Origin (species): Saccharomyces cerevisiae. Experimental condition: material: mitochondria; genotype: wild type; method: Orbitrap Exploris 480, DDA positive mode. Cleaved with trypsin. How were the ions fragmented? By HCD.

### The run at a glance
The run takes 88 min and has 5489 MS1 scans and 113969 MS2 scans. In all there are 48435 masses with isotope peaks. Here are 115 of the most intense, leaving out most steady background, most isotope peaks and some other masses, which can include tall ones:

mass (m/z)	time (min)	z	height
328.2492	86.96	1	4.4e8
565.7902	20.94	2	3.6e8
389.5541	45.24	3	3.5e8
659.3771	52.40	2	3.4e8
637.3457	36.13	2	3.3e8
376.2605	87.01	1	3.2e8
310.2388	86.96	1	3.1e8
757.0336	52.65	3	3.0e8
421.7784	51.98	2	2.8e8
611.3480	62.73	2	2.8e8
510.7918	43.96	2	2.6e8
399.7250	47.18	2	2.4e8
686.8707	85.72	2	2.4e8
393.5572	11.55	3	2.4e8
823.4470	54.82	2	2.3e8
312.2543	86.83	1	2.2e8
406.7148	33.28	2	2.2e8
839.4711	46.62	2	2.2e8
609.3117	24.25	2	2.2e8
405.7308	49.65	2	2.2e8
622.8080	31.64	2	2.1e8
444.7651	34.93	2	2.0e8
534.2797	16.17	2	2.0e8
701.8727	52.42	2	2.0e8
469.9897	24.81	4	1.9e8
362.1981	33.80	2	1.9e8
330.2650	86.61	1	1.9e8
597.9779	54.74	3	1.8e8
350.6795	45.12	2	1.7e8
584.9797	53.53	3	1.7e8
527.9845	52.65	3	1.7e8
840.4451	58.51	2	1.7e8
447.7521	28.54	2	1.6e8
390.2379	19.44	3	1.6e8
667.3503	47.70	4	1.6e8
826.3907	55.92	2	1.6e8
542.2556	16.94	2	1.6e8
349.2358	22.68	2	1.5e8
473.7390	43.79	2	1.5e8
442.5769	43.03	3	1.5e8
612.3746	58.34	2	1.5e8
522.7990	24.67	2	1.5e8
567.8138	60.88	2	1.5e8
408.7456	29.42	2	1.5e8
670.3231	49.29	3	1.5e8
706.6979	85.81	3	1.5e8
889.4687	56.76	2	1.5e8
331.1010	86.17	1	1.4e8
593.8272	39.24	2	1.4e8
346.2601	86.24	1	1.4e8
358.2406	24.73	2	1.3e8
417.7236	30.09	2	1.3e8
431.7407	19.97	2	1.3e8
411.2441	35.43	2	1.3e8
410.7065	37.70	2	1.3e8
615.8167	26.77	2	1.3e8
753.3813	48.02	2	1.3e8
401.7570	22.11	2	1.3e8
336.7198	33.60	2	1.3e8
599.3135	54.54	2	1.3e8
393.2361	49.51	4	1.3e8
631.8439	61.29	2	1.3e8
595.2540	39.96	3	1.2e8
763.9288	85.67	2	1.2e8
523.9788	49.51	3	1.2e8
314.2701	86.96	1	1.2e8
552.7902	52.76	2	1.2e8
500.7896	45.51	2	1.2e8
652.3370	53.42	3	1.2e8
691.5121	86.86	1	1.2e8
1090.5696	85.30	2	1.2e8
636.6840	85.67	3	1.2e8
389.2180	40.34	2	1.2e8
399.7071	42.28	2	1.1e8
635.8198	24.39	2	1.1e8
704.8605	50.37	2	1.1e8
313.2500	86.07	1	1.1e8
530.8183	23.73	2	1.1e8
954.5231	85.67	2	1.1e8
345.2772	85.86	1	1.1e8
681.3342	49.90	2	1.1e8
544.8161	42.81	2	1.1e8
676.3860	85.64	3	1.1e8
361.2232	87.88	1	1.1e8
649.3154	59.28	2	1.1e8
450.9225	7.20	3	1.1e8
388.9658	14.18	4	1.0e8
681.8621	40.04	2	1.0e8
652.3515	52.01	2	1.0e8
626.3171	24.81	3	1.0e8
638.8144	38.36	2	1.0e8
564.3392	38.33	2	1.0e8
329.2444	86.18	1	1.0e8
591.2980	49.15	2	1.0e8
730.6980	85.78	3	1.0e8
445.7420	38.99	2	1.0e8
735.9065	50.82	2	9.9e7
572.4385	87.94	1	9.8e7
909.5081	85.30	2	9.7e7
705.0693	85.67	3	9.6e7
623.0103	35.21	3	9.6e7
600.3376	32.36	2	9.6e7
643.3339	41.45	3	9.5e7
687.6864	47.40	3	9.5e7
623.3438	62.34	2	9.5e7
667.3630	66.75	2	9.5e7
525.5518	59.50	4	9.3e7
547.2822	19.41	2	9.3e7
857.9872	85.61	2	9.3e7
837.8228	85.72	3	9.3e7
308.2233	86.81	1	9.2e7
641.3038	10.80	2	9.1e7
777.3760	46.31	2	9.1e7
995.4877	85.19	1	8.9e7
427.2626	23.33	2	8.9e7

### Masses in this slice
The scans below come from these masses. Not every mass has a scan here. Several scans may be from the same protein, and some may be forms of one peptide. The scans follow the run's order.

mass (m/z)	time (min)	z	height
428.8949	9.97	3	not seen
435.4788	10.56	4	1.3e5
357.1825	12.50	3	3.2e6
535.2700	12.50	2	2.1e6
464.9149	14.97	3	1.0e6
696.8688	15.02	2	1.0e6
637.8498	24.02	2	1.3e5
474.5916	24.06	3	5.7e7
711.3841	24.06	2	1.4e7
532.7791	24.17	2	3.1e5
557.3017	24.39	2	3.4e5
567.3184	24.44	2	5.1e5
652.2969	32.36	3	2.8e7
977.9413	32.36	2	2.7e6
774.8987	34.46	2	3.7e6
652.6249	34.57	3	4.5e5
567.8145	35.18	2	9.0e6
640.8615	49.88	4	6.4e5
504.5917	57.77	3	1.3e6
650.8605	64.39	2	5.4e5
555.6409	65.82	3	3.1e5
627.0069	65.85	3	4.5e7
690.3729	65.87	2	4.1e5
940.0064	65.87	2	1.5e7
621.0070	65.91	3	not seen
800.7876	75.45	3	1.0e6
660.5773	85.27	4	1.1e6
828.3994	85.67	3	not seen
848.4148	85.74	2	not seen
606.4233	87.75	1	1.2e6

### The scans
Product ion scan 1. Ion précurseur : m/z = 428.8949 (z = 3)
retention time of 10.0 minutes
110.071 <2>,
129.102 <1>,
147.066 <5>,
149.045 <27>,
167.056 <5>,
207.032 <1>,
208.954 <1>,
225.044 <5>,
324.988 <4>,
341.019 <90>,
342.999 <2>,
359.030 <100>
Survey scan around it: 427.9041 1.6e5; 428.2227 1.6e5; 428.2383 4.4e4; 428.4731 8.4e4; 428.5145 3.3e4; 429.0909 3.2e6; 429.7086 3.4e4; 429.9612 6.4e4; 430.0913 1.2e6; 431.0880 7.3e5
Explained peaks: no assignments
Candidate: unassigned

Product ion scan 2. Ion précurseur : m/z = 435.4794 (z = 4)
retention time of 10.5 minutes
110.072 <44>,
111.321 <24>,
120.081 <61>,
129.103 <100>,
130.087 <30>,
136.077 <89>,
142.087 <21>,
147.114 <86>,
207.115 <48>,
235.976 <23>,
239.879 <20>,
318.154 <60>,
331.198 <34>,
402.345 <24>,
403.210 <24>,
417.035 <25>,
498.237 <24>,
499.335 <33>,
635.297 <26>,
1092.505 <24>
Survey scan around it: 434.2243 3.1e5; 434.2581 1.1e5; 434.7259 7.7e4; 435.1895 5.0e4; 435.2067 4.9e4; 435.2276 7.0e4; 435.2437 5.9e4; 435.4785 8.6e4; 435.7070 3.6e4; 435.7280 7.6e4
Explained peaks: no assignments
Candidate: none found

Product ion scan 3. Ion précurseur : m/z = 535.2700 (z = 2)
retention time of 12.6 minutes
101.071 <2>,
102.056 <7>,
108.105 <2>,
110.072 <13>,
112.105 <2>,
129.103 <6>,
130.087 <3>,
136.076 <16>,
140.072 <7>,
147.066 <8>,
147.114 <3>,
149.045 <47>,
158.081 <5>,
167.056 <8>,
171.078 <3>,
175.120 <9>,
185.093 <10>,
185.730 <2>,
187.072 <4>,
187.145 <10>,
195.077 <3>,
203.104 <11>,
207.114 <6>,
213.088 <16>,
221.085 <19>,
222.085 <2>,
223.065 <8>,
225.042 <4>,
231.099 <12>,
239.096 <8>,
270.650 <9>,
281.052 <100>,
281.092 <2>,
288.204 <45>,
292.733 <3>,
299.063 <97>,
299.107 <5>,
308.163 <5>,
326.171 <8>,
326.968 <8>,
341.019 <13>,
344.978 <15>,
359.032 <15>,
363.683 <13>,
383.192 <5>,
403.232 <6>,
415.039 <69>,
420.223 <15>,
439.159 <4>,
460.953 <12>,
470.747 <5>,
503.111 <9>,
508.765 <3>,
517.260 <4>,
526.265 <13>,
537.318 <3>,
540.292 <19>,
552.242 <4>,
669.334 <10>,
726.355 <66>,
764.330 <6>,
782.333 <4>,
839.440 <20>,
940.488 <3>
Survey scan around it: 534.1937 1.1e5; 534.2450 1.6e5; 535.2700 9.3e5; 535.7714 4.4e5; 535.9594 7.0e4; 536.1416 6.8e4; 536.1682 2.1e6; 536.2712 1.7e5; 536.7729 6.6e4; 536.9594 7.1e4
Explained peaks: 175.12 (y1 +R), 288.20 (y2 +L), 403.23 (y3 +D), 540.29 (y4 +H), 270.65 (y4++), 669.33 (y5 +E), 726.36 (y6 +G), 363.68 (y6++), 839.44 (y7 +I), 420.22 (y7++), 940.49 (y8 +T), 470.75 (y8++), 231.10 (b2 +ET), 782.33 (b7), 213.09 (b2-H2O), 326.17 (b3-H2O), 383.19 (b4-H2O), 764.33 (b7-H2O), 102.06 (a1), 203.10 (a2), 526.27 (p-H2O++), 439.16 (int GEHD), 110.07 (imm H)
Candidate: ETIGEHDLR 0.99
Source protein: Carnitine O-acetyltransferase, mitochondrial (CAT2, P32796)

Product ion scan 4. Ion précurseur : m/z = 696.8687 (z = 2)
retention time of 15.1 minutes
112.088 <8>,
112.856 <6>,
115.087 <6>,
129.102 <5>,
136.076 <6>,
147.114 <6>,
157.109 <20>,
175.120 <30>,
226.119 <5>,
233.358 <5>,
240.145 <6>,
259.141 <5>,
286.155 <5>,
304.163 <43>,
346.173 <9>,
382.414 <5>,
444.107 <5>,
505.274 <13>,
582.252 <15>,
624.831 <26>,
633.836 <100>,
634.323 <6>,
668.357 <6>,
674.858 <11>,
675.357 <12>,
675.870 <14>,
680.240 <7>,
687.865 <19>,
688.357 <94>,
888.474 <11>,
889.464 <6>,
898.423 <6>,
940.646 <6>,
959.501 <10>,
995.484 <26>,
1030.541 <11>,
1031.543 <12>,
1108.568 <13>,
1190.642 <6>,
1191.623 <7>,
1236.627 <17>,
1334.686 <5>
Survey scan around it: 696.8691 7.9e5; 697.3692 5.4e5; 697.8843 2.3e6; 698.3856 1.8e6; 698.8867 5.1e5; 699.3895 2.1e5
Explained peaks: 175.12 (y1 +R), 505.27 (y5), 634.32 (y6 +E), 898.42 (y8 +TY), 995.48 (y9 +P), 1108.57 (y10 +L), 1236.63 (y11 +Q), 959.50 (b8), 1030.54 (b9 +A), 157.11 (y1-H2O), 259.14 (y2-NH3), 346.17 (y3-NH3), 687.87 (p-H2O++), 688.36 (p-NH3++), 112.09 (imm R-NH3), 136.08 (imm Y), 1031.54 (b9 isotope)
Candidate: RQLPTYEAASTR 0.99
Source protein: Carnitine O-acetyltransferase, mitochondrial (CAT2, P32796)

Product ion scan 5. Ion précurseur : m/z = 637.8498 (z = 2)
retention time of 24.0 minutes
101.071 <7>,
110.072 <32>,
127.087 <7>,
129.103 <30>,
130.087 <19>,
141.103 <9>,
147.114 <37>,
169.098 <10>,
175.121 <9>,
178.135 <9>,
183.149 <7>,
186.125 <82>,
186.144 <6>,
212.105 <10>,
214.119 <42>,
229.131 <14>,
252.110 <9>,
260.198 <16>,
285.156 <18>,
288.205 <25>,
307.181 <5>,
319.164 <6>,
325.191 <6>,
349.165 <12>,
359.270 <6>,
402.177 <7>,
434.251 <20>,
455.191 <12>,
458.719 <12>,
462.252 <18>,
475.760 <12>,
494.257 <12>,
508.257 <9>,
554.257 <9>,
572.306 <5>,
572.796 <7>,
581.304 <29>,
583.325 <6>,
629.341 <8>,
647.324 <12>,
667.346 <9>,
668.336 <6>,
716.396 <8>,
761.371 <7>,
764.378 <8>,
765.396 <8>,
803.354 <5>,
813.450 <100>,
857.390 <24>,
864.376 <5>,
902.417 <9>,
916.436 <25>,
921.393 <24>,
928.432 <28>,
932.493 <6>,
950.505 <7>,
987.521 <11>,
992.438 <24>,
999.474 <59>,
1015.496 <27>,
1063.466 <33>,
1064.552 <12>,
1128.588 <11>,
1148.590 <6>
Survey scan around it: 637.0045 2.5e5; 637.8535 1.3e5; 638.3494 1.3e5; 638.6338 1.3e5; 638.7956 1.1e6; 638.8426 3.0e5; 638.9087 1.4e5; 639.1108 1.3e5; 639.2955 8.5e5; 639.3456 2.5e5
Explained peaks: 147.11 (y1 +K), 260.20 (y2 +I), 359.27 (y3 +V), 716.40 (y7), 813.45 (y8 +P), 950.51 (y9 +H), 475.76 (y9++), 1064.55 (y10 +N), 581.30 (y11++ +P), 325.19 (b3 +LPN), 462.25 (b4 +H), 916.44 (b9), 458.72 (b9++), 1015.50 (b10 +V), 508.26 (b10++), 1128.59 (b11 +I), 129.10 (y1-H2O), 130.09 (y1-NH3), 932.49 (y9-H2O), 572.31 (y11-H2O++), 572.80 (y11-NH3++), 307.18 (b3-H2O), 183.15 (a2), 434.25 (a4), 629.34 (p-NH3++), 212.11 (int PGG), 349.17 (int PNH), 455.19 (int PGGQD), 554.26 (int PGGQDV), 101.07 (imm Q), 110.07 (imm H)
Candidate: LPNHPGGQDVIK 0.99
Source protein: L-lactate dehydrogenase (cytochrome) (CYB2, P00175)

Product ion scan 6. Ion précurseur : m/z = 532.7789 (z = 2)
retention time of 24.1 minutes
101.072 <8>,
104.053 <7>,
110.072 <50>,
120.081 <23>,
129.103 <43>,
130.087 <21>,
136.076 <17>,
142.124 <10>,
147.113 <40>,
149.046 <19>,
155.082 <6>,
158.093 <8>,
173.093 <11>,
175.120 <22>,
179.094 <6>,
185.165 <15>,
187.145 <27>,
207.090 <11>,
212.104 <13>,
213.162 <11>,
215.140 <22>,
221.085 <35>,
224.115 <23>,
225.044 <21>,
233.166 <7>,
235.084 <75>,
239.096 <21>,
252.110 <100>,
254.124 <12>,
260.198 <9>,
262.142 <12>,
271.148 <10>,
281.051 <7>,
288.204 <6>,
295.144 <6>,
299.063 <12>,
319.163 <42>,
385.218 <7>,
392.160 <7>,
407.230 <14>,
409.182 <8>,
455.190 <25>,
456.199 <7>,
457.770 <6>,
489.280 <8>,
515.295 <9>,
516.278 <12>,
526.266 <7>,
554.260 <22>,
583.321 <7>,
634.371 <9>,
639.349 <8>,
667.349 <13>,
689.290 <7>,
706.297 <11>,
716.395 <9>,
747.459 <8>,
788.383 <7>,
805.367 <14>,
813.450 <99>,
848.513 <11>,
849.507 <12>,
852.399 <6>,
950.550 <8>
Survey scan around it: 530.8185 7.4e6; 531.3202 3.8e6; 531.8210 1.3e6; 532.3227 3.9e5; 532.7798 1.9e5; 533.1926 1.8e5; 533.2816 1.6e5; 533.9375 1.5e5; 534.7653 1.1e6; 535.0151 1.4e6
Against scan 5, the neutral mass is about 210.14 Da lighter. The peaks in common include scan 5's y1, y2, y7 and y8. Shifted by that mass: that scan's b4 to 252.11 (b2 here), b9 to 706.30 (b7 here), b10 to 805.37 (b8 here).
Explained peaks: 147.11 (y1 +K), 260.20 (y2 +I), 716.40 (y7), 813.45 (y8 +P), 407.23 (y8++), 252.11 (b2 +NH), 706.30 (b7), 805.37 (b8 +V), 129.10 (y1-H2O), 130.09 (y1-NH3), 235.08 (b2-NH3), 224.12 (a2), 155.08 (int PG), 185.17 (int VI-CO), 212.10 (int PGG), 213.16 (int VI), 455.19 (int PGGQD), 554.26 (int PGGQDV), 101.07 (imm Q), 110.07 (imm H)
Candidate: NHPGGQDVIK 0.99
Source protein: L-lactate dehydrogenase (cytochrome) (CYB2, P00175)

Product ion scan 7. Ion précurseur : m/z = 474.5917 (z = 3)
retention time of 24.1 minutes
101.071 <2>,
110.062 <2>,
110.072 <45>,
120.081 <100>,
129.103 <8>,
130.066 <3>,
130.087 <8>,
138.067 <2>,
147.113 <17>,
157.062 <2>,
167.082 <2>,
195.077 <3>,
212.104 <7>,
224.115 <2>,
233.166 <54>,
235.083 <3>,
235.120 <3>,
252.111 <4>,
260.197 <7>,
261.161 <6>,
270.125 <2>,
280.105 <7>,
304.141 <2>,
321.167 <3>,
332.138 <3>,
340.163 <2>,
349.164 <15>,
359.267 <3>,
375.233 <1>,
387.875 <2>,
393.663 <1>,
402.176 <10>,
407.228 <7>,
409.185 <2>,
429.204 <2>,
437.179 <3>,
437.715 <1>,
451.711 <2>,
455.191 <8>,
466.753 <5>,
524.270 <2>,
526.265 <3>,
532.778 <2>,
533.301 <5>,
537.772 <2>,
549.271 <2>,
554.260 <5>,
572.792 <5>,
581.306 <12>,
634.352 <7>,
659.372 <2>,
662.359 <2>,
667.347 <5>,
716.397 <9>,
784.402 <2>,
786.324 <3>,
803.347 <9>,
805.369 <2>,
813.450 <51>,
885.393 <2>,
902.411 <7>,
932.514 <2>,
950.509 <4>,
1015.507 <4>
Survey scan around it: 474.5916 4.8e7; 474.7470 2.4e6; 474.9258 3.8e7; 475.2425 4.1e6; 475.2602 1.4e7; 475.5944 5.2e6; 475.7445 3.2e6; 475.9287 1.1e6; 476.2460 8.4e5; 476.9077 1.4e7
Compared with scan 5, this peptide measures about 147.07 Da heavier. The peaks in common include scan 5's y1, y2, y3, y7, y8, y9 and y11++.
Explained peaks: 147.11 (y1 +K), 260.20 (y2 +I), 359.27 (y3 +V), 659.37 (y6 +GQD), 716.40 (y7 +G), 813.45 (y8 +P), 407.23 (y8++), 950.51 (y9 +H), 532.78 (y10++ +N), 581.31 (y11++ +P), 387.88 (y11+++), 261.16 (b2 +FL), 129.10 (y1-H2O), 130.09 (y1-NH3), 466.75 (y9-H2O++), 524.27 (y10-NH3++), 572.79 (y11-NH3++), 233.17 (a2), 212.10 (int PN), 224.12 (int NH-CO), 235.12 (int HP), 252.11 (int NH), 340.16 (int PGGQ), 349.16 (int PNH), 455.19 (int PGGQD), 554.26 (int PGGQDV), 101.07 (imm Q), 110.07 (imm H), 120.08 (imm F)
Candidate: FLPNHPGGQDVIK 0.99
Source protein: L-lactate dehydrogenase (cytochrome) (CYB2, P00175)

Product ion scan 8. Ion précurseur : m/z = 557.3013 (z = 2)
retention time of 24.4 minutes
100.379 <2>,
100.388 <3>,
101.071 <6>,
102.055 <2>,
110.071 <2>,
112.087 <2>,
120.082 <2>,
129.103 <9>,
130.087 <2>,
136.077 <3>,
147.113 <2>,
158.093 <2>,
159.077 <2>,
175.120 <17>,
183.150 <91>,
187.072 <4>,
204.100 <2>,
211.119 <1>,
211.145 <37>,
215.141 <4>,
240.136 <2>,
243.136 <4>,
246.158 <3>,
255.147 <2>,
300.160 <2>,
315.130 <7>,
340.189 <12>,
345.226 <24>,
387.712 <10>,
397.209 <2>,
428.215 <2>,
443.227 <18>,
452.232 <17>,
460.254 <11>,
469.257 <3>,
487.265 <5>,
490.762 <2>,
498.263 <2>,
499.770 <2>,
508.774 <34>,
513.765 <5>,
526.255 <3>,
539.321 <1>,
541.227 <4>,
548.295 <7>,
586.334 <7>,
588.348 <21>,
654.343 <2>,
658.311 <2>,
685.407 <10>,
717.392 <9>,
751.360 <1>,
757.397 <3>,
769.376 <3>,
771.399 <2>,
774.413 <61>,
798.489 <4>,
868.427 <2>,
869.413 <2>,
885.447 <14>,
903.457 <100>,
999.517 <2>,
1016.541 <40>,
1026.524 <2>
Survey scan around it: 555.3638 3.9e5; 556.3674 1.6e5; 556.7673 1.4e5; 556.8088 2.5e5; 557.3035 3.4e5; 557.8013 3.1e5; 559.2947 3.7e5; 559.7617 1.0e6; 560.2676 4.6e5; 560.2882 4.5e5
Explained peaks: 175.12 (y1 +R), 246.16 (y2 +A), 345.23 (y3 +V), 460.25 (y4 +D), 588.35 (y5 +K), 717.39 (y6 +E), 774.41 (y7 +G), 387.71 (y7++), 903.46 (y8 +E), 452.23 (y8++), 1016.54 (y9 +L), 508.77 (y9++), 211.15 (b2 +PL), 340.19 (b3 +E), 397.21 (b4 +G), 526.26 (b5 +E), 654.34 (b6 +K), 769.38 (b7 +D), 158.09 (y1-NH3), 443.23 (y4-NH3), 885.45 (y8-H2O), 999.52 (y9-NH3), 499.77 (y9-H2O++), 751.36 (b7-H2O), 183.15 (a2), 548.30 (p-H2O++), 159.08 (int EG-CO), 187.07 (int EG), 215.14 (int LE-CO), 243.14 (int LE), 102.06 (imm E), 112.09 (imm R-NH3)
Candidate: PLEGEKDVAR 0.99
Source protein: L-lactate dehydrogenase (cytochrome) (CYB2, P00175)

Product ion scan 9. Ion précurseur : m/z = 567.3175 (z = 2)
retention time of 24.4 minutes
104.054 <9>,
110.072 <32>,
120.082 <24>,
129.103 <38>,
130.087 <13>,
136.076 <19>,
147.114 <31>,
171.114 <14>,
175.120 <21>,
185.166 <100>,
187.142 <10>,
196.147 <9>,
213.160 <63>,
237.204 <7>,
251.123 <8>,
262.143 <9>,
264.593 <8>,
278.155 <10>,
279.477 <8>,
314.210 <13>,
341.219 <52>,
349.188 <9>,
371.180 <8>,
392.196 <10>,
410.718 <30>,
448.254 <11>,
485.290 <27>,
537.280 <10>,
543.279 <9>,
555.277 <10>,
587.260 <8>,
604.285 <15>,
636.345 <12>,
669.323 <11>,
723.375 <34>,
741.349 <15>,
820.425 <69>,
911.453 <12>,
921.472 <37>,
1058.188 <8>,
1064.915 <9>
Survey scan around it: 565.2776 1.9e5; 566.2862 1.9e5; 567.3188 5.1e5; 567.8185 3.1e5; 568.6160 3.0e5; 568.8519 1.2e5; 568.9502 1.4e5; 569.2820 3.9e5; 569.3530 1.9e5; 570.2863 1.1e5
Explained peaks: 147.11 (y1 +K), 278.16 (y2 +M), 349.19 (y3 +A), 448.25 (y4 +V), 636.35 (y6 +ST), 723.38 (y7 +S), 820.43 (y8 +P), 410.72 (y8++), 921.47 (y9 +T), 213.16 (b2 +VI), 314.21 (b3 +T), 129.10 (y1-H2O), 130.09 (y1-NH3), 185.17 (a2), 171.11 (int VA), 543.28 (int PSSTVA), 104.05 (imm M)
Candidate: VITPSSTVAMK 0.99
Source protein: Carnitine O-acetyltransferase, mitochondrial (CAT2, P32796)

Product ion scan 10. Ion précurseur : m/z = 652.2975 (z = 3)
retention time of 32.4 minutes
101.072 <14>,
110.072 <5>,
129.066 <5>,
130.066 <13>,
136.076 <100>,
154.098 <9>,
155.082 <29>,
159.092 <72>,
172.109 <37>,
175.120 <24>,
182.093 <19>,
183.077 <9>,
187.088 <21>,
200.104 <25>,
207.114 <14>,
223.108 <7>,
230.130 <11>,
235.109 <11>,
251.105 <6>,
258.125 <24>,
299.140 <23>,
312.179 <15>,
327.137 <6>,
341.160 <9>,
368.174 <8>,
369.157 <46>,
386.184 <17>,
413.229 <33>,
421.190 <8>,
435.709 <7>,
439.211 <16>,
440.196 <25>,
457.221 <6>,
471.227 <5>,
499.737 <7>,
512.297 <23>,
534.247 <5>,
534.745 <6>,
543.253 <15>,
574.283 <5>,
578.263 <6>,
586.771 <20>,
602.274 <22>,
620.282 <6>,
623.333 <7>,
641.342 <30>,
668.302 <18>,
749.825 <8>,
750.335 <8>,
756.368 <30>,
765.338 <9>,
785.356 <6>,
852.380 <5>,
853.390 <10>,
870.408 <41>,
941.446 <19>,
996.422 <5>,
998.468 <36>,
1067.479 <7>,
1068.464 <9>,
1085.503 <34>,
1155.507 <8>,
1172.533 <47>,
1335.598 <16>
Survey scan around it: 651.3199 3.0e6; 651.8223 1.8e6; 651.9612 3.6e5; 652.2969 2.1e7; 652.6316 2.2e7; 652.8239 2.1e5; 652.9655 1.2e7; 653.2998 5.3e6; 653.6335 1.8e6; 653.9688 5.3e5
Explained peaks: 175.12 (y1 +R), 312.18 (y2 +H), 413.23 (y3 +T), 207.11 (y3++), 512.30 (y4 +V), 641.34 (y5 +E), 756.37 (y6 +D), 870.41 (y7 +N), 435.71 (y7++), 941.45 (y8 +A), 471.23 (y8++), 998.47 (y9 +G), 499.74 (y9++), 1085.50 (y10 +S), 543.25 (y10++), 1172.53 (y11 +S), 586.77 (y11++), 1335.60 (y12 +Y), 668.30 (y12++), 785.36 (y14++ +AY), 200.10 (b2 +QA), 386.18 (b3 +W), 457.22 (b4 +A), 620.28 (b5 +Y), 623.33 (y5-H2O), 853.39 (y7-NH3), 1068.46 (y10-NH3), 534.25 (y10-H2O++), 534.75 (y10-NH3++), 1155.51 (y11-NH3), 578.26 (y11-NH3++), 182.09 (b2-H2O), 183.08 (b2-NH3), 368.17 (b3-H2O), 369.16 (b3-NH3), 439.21 (b4-H2O), 440.20 (b4-NH3), 602.27 (b5-H2O), 765.34 (b6-H2O), 852.38 (b7-H2O), 996.42 (b9-H2O), 101.07 (a1), 172.11 (a2), 129.07 (int GA), 223.11 (int YS-CO), 230.13 (int AW-CO), 235.11 (int AY), 251.11 (int YS), 258.13 (int AW), 299.14 (int YY-CO), 327.14 (int YY), 421.19 (int WAY), 110.07 (imm H), 136.08 (imm Y), 159.09 (imm W)
Candidate: QAWAYYSSGANDEVTHR 0.99
Source protein: L-lactate dehydrogenase (cytochrome) (CYB2, P00175)

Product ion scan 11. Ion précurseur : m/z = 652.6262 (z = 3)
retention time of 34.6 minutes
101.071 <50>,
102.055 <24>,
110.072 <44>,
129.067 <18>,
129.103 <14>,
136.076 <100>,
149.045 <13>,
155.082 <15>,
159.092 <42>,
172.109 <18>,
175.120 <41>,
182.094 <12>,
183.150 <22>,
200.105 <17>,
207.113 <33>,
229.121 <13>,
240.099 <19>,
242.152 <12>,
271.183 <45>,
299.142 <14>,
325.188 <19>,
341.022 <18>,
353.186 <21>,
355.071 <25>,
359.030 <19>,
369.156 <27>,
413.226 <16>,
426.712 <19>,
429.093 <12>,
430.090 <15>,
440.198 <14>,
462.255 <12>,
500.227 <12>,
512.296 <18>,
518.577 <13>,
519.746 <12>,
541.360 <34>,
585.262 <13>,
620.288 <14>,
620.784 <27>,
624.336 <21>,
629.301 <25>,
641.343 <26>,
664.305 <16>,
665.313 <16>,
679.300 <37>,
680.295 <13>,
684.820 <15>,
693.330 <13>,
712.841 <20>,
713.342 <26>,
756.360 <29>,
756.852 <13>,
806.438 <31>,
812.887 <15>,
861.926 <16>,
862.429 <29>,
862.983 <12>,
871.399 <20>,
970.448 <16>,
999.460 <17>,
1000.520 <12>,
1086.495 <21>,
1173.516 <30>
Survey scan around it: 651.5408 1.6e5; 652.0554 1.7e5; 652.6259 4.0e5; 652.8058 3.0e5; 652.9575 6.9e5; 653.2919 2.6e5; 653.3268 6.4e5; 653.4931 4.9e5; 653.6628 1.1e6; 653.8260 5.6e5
Against scan 10, the neutral mass is about 0.99 Da heavier. Shared peaks include scan 10's b2, b5, y1, y3, y3++, y4, y5 and y6. Shifted by that mass, divided by the ion's charge: that scan's y7 to 871.40, y9 to 999.46, y9++ to 500.23, y10 to 1086.50, y11 to 1173.52.
Explained peaks: 175.12 (y1 +R), 413.23 (y3 +TH), 207.11 (y3++), 512.30 (y4 +V), 641.34 (y5 +E), 756.36 (y6 +D), 871.40 (y7 +N(deam)), 999.46 (y9 +GA), 500.23 (y9++), 1086.50 (y10 +S), 1173.52 (y11 +S), 200.11 (b2 +QA), 620.29 (b5 +WAY), 182.09 (b2-H2O), 369.16 (b3-NH3), 440.20 (b4-NH3), 101.07 (a1), 172.11 (a2), 129.07 (int GA), 229.12 (int EV), 102.06 (imm E), 110.07 (imm H), 136.08 (imm Y), 159.09 (imm W)
Candidate: QAWAYYSSGAN(deam)DEVTHR 0.98
Source protein: L-lactate dehydrogenase (cytochrome) (CYB2, P00175)

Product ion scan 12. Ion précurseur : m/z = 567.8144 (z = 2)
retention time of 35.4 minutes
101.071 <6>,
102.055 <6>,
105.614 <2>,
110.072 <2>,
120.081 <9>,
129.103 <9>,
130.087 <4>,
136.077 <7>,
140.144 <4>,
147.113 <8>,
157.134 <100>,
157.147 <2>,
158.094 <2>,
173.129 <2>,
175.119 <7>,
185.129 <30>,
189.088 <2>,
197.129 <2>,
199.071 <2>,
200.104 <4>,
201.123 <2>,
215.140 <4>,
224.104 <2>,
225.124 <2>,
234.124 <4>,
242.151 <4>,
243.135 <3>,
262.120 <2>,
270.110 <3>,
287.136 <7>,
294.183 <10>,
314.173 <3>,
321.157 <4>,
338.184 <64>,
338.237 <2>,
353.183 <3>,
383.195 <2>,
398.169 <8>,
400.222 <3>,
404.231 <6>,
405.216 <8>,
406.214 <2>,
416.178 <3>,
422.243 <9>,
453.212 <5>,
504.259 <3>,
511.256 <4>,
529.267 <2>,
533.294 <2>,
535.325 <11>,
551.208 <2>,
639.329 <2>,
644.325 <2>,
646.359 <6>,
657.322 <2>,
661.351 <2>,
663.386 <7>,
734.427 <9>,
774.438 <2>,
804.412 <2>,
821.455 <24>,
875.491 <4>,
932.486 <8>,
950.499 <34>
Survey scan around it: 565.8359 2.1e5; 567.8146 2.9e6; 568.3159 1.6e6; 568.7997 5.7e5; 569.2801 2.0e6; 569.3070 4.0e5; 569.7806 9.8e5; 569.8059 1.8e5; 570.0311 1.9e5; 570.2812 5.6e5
Explained peaks: 147.11 (y1 +K), 294.18 (y2 +F), 422.24 (y3 +Q), 535.33 (y4 +L), 663.39 (y5 +Q), 734.43 (y6 +A), 821.46 (y7 +S), 950.50 (y8 +E), 185.13 (b2 +AI), 314.17 (b3 +E), 129.10 (y1-H2O), 130.09 (y1-NH3), 404.23 (y3-H2O), 405.22 (y3-NH3), 646.36 (y5-NH3), 932.49 (y8-H2O), 383.20 (b4-H2O), 157.13 (a2), 200.10 (int AQ), 215.14 (int IE-CO), 225.12 (int IE-H2O), 242.15 (int QL), 243.14 (int IE), 287.14 (int SAQ), 400.22 (int SAQL), 416.18 (int ESAQ), 101.07 (imm Q), 102.06 (imm E), 120.08 (imm F)
Candidate: AIESAQLQFK 0.99
Source protein: Carnitine O-acetyltransferase, mitochondrial (CAT2, P32796)

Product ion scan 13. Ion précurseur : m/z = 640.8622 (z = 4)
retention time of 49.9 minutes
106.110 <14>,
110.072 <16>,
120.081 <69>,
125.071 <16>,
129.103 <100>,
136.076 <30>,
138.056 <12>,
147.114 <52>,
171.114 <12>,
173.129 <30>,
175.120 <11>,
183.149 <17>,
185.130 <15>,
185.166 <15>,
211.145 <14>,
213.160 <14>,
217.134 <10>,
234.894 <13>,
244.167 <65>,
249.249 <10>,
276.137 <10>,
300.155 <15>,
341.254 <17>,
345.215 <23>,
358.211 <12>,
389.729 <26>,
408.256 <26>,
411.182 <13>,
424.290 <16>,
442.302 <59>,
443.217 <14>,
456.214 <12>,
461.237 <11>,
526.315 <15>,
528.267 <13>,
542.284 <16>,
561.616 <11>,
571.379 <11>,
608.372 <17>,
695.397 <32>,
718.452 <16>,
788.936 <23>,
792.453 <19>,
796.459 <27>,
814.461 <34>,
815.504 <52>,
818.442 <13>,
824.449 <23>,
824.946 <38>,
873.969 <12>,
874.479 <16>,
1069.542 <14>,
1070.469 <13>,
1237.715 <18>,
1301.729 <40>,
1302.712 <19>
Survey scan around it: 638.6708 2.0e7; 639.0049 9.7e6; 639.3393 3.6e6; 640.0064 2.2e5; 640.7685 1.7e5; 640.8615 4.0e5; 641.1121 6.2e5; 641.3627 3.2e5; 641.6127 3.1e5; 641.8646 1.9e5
Explained peaks: 147.11 (y1 +K), 244.17 (y2 +P), 345.22 (y3 +T), 571.38 (y5 +II), 718.45 (y6 +F), 815.50 (y7 +P), 408.26 (y7++), 1301.73 (y11), 788.94 (y13++ +M(ox)K), 824.45 (y14++ +A), 873.97 (y15++ +V), 341.25 (b3 +KVI), 442.30 (b4 +T), 814.46 (b8), 129.10 (y1-H2O), 1237.72 (y11-CH4SO), 792.45 (y14-CH4SO++), 211.15 (b2-NH3), 424.29 (b4-H2O), 608.37 (b6-H2O), 695.40 (b7-H2O), 796.46 (b8-H2O), 171.11 (int VA), 185.17 (int VI-CO), 213.16 (int VI), 276.14 (int M(ox)K), 358.21 (int LPF), 120.08 (imm F), 824.95 (y14++ isotope)
Candidate: KVITPSSTVAM(ox)KPM(ox)ELPFIITPK 0.99
Source protein: Carnitine O-acetyltransferase, mitochondrial (CAT2, P32796)

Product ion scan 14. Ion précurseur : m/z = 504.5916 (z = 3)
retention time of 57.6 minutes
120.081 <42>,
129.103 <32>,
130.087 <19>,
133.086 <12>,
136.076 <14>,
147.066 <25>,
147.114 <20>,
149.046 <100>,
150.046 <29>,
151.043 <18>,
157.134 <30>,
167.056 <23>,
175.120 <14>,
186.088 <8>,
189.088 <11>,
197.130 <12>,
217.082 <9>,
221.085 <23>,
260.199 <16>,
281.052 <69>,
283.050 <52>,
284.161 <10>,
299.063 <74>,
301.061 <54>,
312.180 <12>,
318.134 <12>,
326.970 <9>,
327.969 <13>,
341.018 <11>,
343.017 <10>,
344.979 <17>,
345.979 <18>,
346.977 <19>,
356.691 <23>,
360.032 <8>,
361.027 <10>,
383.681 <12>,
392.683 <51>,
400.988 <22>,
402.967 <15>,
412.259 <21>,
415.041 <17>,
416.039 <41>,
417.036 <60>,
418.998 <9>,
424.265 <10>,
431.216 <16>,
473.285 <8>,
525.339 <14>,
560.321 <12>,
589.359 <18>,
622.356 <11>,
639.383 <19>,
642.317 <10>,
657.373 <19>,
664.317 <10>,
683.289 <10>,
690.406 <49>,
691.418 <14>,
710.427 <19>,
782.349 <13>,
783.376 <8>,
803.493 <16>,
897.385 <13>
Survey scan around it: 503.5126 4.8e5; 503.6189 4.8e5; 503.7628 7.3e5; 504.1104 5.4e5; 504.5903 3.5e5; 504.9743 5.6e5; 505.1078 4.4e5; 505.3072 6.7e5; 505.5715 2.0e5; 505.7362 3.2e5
Explained peaks: 175.12 (y1 +R), 473.29 (y4 +LGQ), 560.32 (y5 +S), 657.37 (y6 +P), 664.32 (y12++), 157.13 (a2), 120.08 (imm F)
Candidate: ALFVTVDAPSLGQR + a calcium ion in place of two protons (+37.947 Da) (site open) 0.40
Source protein: L-lactate dehydrogenase (cytochrome) (CYB2, P00175), if the peptide is right

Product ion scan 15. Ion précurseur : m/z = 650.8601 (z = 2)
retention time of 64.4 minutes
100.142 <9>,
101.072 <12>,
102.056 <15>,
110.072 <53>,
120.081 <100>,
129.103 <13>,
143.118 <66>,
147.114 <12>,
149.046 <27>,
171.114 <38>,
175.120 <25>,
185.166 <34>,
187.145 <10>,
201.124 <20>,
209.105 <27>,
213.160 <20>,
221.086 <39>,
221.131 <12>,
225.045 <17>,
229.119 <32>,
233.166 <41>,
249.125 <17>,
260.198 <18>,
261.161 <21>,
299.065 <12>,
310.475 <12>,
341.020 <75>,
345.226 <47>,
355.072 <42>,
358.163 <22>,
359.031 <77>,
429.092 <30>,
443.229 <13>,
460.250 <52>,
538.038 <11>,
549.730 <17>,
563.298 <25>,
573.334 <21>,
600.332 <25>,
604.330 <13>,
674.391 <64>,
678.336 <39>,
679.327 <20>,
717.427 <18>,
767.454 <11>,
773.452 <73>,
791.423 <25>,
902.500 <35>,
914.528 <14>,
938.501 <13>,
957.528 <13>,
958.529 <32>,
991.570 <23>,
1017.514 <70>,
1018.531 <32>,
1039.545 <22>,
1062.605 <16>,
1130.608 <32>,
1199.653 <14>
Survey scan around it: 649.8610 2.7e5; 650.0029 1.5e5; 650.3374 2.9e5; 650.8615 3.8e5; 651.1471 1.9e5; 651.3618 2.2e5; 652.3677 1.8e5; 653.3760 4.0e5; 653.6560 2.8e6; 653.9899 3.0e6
Explained peaks: 175.12 (y1 +R), 345.23 (y3 +GL), 460.25 (y4 +N(deam)), 573.33 (y5 +I), 674.39 (y6 +T), 773.45 (y7 +V), 902.50 (y8 +E), 1017.51 (y9 +D), 1130.61 (y10 +L), 171.11 (b2 +GI), 443.23 (y4-NH3), 938.50 (b9-H2O), 143.12 (a2), 358.16 (int LDE), 102.06 (imm E)
Candidate: GILDEVTIN(deam)GLR 0.99
Source protein: Mitochondrial distribution and morphology protein 31 (MDM31, P38880)

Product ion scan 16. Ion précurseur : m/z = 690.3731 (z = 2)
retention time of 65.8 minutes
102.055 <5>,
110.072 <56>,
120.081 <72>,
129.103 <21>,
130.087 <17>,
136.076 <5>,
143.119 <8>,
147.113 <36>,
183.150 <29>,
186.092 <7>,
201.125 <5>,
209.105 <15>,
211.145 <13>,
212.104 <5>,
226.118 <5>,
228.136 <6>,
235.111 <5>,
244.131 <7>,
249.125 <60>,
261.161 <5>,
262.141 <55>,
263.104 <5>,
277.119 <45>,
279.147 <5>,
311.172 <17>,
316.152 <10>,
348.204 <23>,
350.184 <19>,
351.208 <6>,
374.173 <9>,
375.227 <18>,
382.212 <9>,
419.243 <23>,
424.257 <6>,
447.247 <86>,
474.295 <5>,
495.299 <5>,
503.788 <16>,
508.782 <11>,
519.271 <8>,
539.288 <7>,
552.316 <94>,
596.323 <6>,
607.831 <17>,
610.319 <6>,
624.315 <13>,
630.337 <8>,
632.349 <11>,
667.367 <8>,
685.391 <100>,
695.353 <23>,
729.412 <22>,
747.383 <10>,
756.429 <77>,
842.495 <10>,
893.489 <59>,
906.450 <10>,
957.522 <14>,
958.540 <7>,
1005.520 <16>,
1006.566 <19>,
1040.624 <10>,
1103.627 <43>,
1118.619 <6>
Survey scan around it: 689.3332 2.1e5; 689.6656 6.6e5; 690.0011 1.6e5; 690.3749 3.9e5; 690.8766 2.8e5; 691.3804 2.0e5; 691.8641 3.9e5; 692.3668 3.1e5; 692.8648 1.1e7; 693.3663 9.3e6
Explained peaks: 147.11 (y1 +K), 262.14 (y2 +D), 375.23 (y3 +I), 474.30 (y4 +V), 685.39 (y6 +PN), 756.43 (y7 +A), 893.49 (y8 +H), 447.25 (y8++), 1006.57 (y9 +L), 503.79 (y9++), 1103.63 (y10 +P), 552.32 (y10++), 277.12 (b2 +FE), 374.17 (b3 +P), 624.32 (b5 +LH), 695.35 (b6 +A), 906.45 (b8 +PN), 1005.52 (b9 +V), 129.10 (y1-H2O), 130.09 (y1-NH3), 244.13 (y2-H2O), 607.83 (y11-H2O++), 249.13 (a2), 596.32 (a5), 183.15 (int PL-CO), 209.11 (int HA), 211.15 (int PL), 212.10 (int PN), 311.17 (int PNV), 348.20 (int PLH), 382.21 (int APNV), 419.24 (int PLHA), 424.26 (int PNVI), 539.29 (int PNVID), 630.34 (int PLHAPN), 102.06 (imm E), 110.07 (imm H), 120.08 (imm F)
Candidate: FEPLHAPNVIDK 0.99
Source protein: L-lactate dehydrogenase (cytochrome) (CYB2, P00175)

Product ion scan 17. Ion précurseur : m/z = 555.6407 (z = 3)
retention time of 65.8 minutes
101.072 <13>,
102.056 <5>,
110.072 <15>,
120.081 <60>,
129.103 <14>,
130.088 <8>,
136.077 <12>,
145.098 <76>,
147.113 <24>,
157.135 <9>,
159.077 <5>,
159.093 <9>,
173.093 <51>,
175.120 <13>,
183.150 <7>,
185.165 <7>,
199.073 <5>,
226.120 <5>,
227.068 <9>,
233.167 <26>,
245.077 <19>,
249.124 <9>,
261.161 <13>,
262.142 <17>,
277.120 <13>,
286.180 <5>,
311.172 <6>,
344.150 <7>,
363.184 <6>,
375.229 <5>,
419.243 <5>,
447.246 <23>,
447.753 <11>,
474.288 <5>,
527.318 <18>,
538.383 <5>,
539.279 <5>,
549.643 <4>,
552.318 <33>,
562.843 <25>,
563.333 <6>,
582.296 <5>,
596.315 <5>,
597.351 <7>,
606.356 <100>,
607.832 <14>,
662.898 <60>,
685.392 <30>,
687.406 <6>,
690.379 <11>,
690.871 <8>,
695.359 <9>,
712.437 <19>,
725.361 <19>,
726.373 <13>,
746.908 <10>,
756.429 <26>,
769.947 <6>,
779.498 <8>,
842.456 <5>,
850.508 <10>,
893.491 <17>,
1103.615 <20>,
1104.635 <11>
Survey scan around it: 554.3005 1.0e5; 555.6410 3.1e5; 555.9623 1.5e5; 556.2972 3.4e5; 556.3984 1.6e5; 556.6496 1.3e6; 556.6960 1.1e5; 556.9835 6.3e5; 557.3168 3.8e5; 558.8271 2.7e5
Relative to scan 16, this peptide measures about 285.17 Da heavier. Shared peaks include scan 16's y3, y4, y6, y7, y8, y8++, y10 and y10++.
Explained peaks: 147.11 (y1 +K), 262.14 (y2 +D), 375.23 (y3 +I), 474.29 (y4 +V), 685.39 (y6 +PN), 756.43 (y7 +A), 893.49 (y8 +H), 447.25 (y8++), 1103.62 (y10 +PL), 552.32 (y10++), 690.38 (y12++ +FE), 746.91 (y13++ +I), 173.09 (b2 +TA), 286.18 (b3 +I), 596.32 (b11++), 129.10 (y1-H2O), 130.09 (y1-NH3), 607.83 (y11-H2O++), 145.10 (a2), 549.64 (p-H2O+++), 233.17 (int IF-CO), 249.12 (int FE-CO), 261.16 (int IF), 277.12 (int FE), 311.17 (int PNV), 419.24 (int PLHA), 102.06 (imm E), 110.07 (imm H), 120.08 (imm F)
Candidate: TAIFEPLHAPNVIDK 0.99
Source protein: L-lactate dehydrogenase (cytochrome) (CYB2, P00175)

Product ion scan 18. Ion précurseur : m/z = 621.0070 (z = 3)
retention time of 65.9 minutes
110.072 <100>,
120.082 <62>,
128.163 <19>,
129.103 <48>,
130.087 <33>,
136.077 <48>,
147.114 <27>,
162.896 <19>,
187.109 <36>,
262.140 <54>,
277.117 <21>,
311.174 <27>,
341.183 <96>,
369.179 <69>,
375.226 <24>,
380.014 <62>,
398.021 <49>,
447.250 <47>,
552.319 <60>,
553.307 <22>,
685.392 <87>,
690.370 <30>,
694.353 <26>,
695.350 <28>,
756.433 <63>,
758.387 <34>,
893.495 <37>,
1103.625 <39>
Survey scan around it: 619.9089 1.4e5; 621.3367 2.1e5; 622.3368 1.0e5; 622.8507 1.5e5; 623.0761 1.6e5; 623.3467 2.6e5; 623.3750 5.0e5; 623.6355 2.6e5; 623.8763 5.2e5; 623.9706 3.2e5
Explained peaks: 147.11 (y1 +K), 262.14 (y2 +D), 375.23 (y3 +I), 685.39 (y6 +PNV), 756.43 (y7 +A), 893.50 (y8 +H), 447.25 (y8++), 1103.63 (y10 +PL), 552.32 (y10++), 690.37 (y12++ +FE), 369.18 (b4), 758.39 (b7 +IFE), 694.35 (b13++), 129.10 (y1-H2O), 130.09 (y1-NH3), 187.11 (a2), 341.18 (a4), 311.17 (int PNV), 110.07 (imm H), 120.08 (imm F)
Candidate: DVT(-h2o)AIFEPLHAPNVIDK 0.45; D(-h2o)VTAIFEPLHAPNVIDK 0.35; DVTAIFE(-h2o)PLHAPNVIDK 0.05
Source protein: L-lactate dehydrogenase (cytochrome) (CYB2, P00175)

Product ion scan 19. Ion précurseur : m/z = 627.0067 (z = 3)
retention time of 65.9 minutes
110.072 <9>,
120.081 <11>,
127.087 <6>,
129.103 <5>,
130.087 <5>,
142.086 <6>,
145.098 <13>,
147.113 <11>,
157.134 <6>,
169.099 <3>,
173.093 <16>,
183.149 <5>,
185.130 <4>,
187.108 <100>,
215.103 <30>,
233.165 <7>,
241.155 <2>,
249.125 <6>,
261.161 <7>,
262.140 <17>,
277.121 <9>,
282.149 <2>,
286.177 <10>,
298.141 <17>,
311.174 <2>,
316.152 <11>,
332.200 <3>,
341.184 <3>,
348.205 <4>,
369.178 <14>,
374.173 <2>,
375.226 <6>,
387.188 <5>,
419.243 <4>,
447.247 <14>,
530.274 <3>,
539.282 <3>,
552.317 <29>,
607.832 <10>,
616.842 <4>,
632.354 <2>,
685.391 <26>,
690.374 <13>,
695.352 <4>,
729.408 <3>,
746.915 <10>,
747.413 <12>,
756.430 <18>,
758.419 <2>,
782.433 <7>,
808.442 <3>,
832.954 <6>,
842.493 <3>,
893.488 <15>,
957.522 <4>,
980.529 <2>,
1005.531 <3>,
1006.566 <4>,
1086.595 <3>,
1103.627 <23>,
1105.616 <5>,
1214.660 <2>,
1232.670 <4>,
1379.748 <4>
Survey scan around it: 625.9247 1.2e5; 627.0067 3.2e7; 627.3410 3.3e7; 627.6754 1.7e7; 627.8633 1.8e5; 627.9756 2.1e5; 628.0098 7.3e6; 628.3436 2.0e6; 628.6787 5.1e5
Against scan 17, the neutral mass is about 214.10 Da heavier. The two peak together, so the shorter may have broken off the longer in the ion source. The peaks in common include scan 17's y6, y7, y8, y8++, y10, y10++, y12++ and y13++. Moved by the same mass: scan 17's b2 to 387.19 (b4 here).
Explained peaks: 147.11 (y1 +K), 262.14 (y2 +D), 375.23 (y3 +I), 685.39 (y6 +PNV), 756.43 (y7 +A), 893.49 (y8 +H), 447.25 (y8++), 1006.57 (y9 +L), 1103.63 (y10 +P), 552.32 (y10++), 1232.67 (y11 +E), 616.84 (y11++), 1379.75 (y12 +F), 690.37 (y12++), 746.92 (y13++ +I), 782.43 (y14++ +A), 832.95 (y15++ +T), 215.10 (b2 +DV), 316.15 (b3 +T), 387.19 (b4 +A), 129.10 (y1-H2O), 130.09 (y1-NH3), 1086.60 (y10-NH3), 1214.66 (y11-H2O), 607.83 (y11-H2O++), 298.14 (b3-H2O), 369.18 (b4-H2O), 187.11 (a2), 145.10 (int TA-CO), 157.13 (int AI-CO), 169.10 (int AP), 173.09 (int TA), 185.13 (int AI), 233.17 (int IF-CO), 249.13 (int FE-CO), 261.16 (int IF), 277.12 (int FE), 286.18 (int TAI), 311.17 (int PNV), 332.20 (int AIF), 348.21 (int PLH), 374.17 (int FEP), 419.24 (int PLHA), 539.28 (int PNVID), 110.07 (imm H), 120.08 (imm F), 747.41 (y13++ isotope)
Candidate: DVTAIFEPLHAPNVIDK 0.99
Source protein: L-lactate dehydrogenase (cytochrome) (CYB2, P00175)

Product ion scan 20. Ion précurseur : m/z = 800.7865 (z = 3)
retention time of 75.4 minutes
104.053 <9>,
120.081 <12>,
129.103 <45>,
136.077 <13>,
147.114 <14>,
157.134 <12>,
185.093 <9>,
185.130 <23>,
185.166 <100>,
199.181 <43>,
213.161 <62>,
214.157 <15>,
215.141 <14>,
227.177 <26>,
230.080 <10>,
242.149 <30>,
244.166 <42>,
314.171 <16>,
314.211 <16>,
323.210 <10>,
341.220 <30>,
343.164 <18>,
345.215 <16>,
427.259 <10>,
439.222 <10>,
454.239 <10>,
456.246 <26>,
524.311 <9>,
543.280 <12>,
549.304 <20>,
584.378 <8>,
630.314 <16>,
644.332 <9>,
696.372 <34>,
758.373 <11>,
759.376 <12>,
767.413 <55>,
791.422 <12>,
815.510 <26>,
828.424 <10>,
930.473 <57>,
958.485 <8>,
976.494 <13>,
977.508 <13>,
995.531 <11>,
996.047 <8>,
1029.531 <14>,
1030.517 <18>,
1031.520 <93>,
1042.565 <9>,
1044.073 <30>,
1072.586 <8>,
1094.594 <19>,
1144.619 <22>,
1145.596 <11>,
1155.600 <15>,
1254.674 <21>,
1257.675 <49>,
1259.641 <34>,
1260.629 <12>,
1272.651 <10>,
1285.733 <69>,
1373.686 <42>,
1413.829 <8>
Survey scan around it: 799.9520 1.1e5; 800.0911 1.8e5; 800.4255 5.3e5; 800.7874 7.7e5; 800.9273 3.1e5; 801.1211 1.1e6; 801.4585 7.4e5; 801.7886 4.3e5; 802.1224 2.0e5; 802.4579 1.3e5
Against scan 9, this peptide measures about 1266.72 Da heavier. Recurring here: scan 9's b2, b3 and y1. Shifted by that mass, divided by the ion's charge: that scan's y8++ to 1044.07 (y19++ here).
Explained peaks: 147.11 (y1 +K), 244.17 (y2 +P), 345.22 (y3 +T), 815.51 (y7), 1285.73 (y11), 1413.83 (y12 +K), 995.53 (y18++), 1044.07 (y19++ +P), 1094.59 (y20++ +T), 213.16 (b2 +VI), 314.21 (b3 +T), 129.10 (y1-H2O), 549.30 (b11-H2O++), 185.17 (a2), 543.28 (int PSSTVA), 104.05 (imm M), 120.08 (imm F)
Candidate: VITPSSTVAMKPMELPFIITPK 0.90
Source protein: Carnitine O-acetyltransferase, mitochondrial (CAT2, P32796)
Likely co-fragmented peptide: LLNDLTYAFSSSLR, charge 2, m/z 800.43; its peaks: 227.18 (b2), 341.22 (b3), 456.25 (b4), 696.37 (y6), 767.41 (y7), 930.47 (y8), 1031.52 (y9), 1259.64 (y11)

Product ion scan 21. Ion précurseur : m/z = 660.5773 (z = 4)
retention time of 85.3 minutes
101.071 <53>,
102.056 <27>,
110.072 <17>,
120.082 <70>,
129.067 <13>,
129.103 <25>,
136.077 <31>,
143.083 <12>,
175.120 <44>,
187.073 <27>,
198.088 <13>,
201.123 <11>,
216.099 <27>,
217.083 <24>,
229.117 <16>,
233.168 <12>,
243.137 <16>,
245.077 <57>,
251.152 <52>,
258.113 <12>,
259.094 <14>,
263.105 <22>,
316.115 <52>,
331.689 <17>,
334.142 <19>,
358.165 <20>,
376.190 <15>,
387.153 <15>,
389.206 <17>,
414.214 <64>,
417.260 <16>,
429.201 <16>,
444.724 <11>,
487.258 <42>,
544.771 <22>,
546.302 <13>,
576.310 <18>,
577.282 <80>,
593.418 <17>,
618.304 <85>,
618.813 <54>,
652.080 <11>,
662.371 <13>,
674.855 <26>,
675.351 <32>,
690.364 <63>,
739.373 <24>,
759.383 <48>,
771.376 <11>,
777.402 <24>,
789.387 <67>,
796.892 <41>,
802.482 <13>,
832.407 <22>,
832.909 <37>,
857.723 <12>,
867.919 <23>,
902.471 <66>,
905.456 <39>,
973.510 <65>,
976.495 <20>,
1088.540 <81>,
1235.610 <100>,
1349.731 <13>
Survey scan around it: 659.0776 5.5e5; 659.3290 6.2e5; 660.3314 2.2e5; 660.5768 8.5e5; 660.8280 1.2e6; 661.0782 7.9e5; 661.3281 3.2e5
Explained peaks: 175.12 (y1 +R), 417.26 (y3 +NK), 546.30 (y4 +E), 789.39 (y6 +EN), 902.47 (y7 +L), 973.51 (y8 +A), 487.26 (y8++), 1088.54 (y9 +D), 544.77 (y9++), 1235.61 (y10 +F), 618.30 (y10++), 674.86 (y11++ +I), 739.37 (y12++ +E), 796.89 (y13++ +D), 832.41 (y14++ +A), 867.92 (y15++ +A), 251.15 (b2 +LH), 414.21 (b3 +Y), 577.28 (b4 +Y), 690.36 (b5 +L), 777.40 (b6 +S), 389.21 (b6++), 905.46 (b7 +Q), 976.50 (b8 +A), 771.38 (y6-H2O), 759.38 (b6-H2O), 444.72 (b7-NH3++), 662.37 (a5), 143.08 (int AA), 187.07 (int AD), 198.09 (int SQ-H2O), 201.12 (int LS), 216.10 (int SQ), 217.08 (int DE-CO), 243.14 (int EI), 245.08 (int DE), 263.11 (int FD), 316.12 (int ADE), 334.14 (int FDA), 358.17 (int DEI), 376.19 (int IFD), 387.15 (int AADE), 429.20 (int ADEI), 101.07 (imm Q), 102.06 (imm E), 110.07 (imm H), 120.08 (imm F), 136.08 (imm Y), 675.35 (y11++ isotope), 832.91 (y14++ isotope)
Candidate: LHYYLSQAADEIFDALENENKR 0.99
Source protein: Carnitine O-acetyltransferase, mitochondrial (CAT2, P32796)

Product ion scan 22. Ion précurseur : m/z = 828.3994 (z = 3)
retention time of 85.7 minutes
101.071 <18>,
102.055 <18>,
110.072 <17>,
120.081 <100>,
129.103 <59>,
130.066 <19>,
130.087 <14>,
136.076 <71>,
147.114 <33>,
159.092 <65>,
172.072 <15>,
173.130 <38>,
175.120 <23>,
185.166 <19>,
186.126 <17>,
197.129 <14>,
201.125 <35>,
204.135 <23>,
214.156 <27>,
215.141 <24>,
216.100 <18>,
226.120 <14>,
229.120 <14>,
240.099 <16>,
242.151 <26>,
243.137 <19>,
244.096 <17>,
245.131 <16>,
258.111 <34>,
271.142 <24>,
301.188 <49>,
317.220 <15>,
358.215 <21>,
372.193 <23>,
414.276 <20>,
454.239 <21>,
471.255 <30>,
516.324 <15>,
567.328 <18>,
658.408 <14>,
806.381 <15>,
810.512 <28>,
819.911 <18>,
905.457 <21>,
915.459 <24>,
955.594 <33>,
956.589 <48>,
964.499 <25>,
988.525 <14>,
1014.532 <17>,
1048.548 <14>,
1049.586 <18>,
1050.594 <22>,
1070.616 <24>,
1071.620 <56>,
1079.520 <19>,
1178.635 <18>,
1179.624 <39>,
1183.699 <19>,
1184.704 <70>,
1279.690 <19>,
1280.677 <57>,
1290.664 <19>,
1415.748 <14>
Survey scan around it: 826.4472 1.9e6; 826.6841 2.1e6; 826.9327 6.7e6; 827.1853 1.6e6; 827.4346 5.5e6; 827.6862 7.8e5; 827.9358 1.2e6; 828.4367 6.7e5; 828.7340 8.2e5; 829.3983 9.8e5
Explained peaks: 147.11 (y1 +K), 1079.52 (y9), 905.46 (b7), 129.10 (y1-H2O), 130.09 (y1-NH3), 372.19 (y3-H2O), 101.07 (imm Q), 102.06 (imm E), 110.07 (imm H), 120.08 (imm F), 136.08 (imm Y)
Candidate: LHYYLSQAADEIFDALENENK 0.60
Source protein: Carnitine O-acetyltransferase, mitochondrial (CAT2, P32796), if the peptide is right

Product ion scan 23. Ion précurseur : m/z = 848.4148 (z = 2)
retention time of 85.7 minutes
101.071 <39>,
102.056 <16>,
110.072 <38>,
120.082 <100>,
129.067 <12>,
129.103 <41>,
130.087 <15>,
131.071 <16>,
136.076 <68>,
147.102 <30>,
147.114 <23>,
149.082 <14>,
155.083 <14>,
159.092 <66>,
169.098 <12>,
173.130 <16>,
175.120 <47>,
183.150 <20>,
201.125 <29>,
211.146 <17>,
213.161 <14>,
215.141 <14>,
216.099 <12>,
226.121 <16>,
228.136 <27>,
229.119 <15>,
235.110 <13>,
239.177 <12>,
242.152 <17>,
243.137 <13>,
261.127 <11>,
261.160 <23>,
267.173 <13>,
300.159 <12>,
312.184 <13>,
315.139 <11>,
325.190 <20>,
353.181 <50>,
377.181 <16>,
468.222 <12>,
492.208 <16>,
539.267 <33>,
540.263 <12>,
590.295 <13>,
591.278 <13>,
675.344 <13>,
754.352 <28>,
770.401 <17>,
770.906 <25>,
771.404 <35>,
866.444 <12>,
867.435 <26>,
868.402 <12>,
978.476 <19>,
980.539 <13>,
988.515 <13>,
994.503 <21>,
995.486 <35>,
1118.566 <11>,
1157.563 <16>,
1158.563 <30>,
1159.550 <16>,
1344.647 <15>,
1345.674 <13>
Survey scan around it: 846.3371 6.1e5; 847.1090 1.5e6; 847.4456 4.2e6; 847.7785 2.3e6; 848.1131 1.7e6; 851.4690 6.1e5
Explained peaks: 175.12 (y1 +R), 377.18 (y3 +SD), 590.30 (y5 +VN), 866.44 (y7 +LY), 994.50 (y8 +Q), 1157.56 (y9 +Y), 353.18 (b3 +(pyro)-QIQ), 539.27 (b4 +W), 325.19 (a3), 101.07 (imm Q), 136.08 (imm Y), 159.09 (imm W)
Candidate: (pyro)-QIQWYQLYVNSDR 0.99
Source protein: L-lactate dehydrogenase (cytochrome) (CYB2, P00175)

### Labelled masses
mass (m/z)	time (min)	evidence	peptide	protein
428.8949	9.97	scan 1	unknown	-
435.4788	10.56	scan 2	unknown	-
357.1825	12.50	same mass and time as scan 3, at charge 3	ETIGEHDLR	CAT2
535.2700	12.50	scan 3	ETIGEHDLR	CAT2
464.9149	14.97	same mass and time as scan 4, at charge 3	RQLPTYEAASTR	CAT2
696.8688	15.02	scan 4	RQLPTYEAASTR	CAT2
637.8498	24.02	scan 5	LPNHPGGQDVIK	CYB2
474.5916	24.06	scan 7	FLPNHPGGQDVIK	CYB2
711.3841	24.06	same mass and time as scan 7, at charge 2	FLPNHPGGQDVIK	CYB2
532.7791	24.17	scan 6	NHPGGQDVIK	CYB2
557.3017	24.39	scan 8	PLEGEKDVAR	CYB2
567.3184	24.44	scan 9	VITPSSTVAMK	CAT2
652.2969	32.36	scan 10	QAWAYYSSGANDEVTHR	CYB2
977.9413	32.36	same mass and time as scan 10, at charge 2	QAWAYYSSGANDEVTHR	CYB2
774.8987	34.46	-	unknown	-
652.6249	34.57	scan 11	QAWAYYSSGAN(deam)DEVTHR	CYB2
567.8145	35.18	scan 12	AIESAQLQFK	CAT2
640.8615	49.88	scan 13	KVITPSSTVAM(ox)KPM(ox)ELPFIITPK	CAT2
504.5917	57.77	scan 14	ALFVTVDAPSLGQR plus a calcium ion in place of two protons (+37.947 Da), site not determined (only a guess)	CYB2, if the peptide is right
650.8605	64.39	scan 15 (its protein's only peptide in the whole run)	GILDEVTIN(deam)GLR	MDM31 (rests on one peptide)
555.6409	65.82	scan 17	TAIFEPLHAPNVIDK	CYB2
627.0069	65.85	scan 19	DVTAIFEPLHAPNVIDK	CYB2
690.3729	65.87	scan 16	FEPLHAPNVIDK	CYB2
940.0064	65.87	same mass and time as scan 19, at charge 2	DVTAIFEPLHAPNVIDK	CYB2
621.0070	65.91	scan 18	DVT(-h2o)AIFEPLHAPNVIDK (site uncertain)	CYB2
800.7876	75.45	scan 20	VITPSSTVAMKPMELPFIITPK	CAT2
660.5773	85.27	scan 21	LHYYLSQAADEIFDALENENKR	CAT2
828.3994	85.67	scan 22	LHYYLSQAADEIFDALENENK (uncertain)	CAT2, if the peptide is right
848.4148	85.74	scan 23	(pyro)-QIQWYQLYVNSDR	CYB2
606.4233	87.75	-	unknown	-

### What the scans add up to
- Scans 3, 4, 9, 12, 13, 20 and 21: 7 peptides of Carnitine O-acetyltransferase, mitochondrial (CAT2, P32796). These scans cover residues 408-430, 434-452, 489-500 and 645-666 of its 670 residues. Scan 22 may belong here too.
- Scans 5, 6, 7, 8, 10, 11, 16, 17, 18, 19 and 23: 9 peptides of L-lactate dehydrogenase (cytochrome) (CYB2, P00175). These scans cover residues 119-131, 137-153, 219-235, 285-294 and 327-339 of its 591 residues. Scan 14 may belong here too.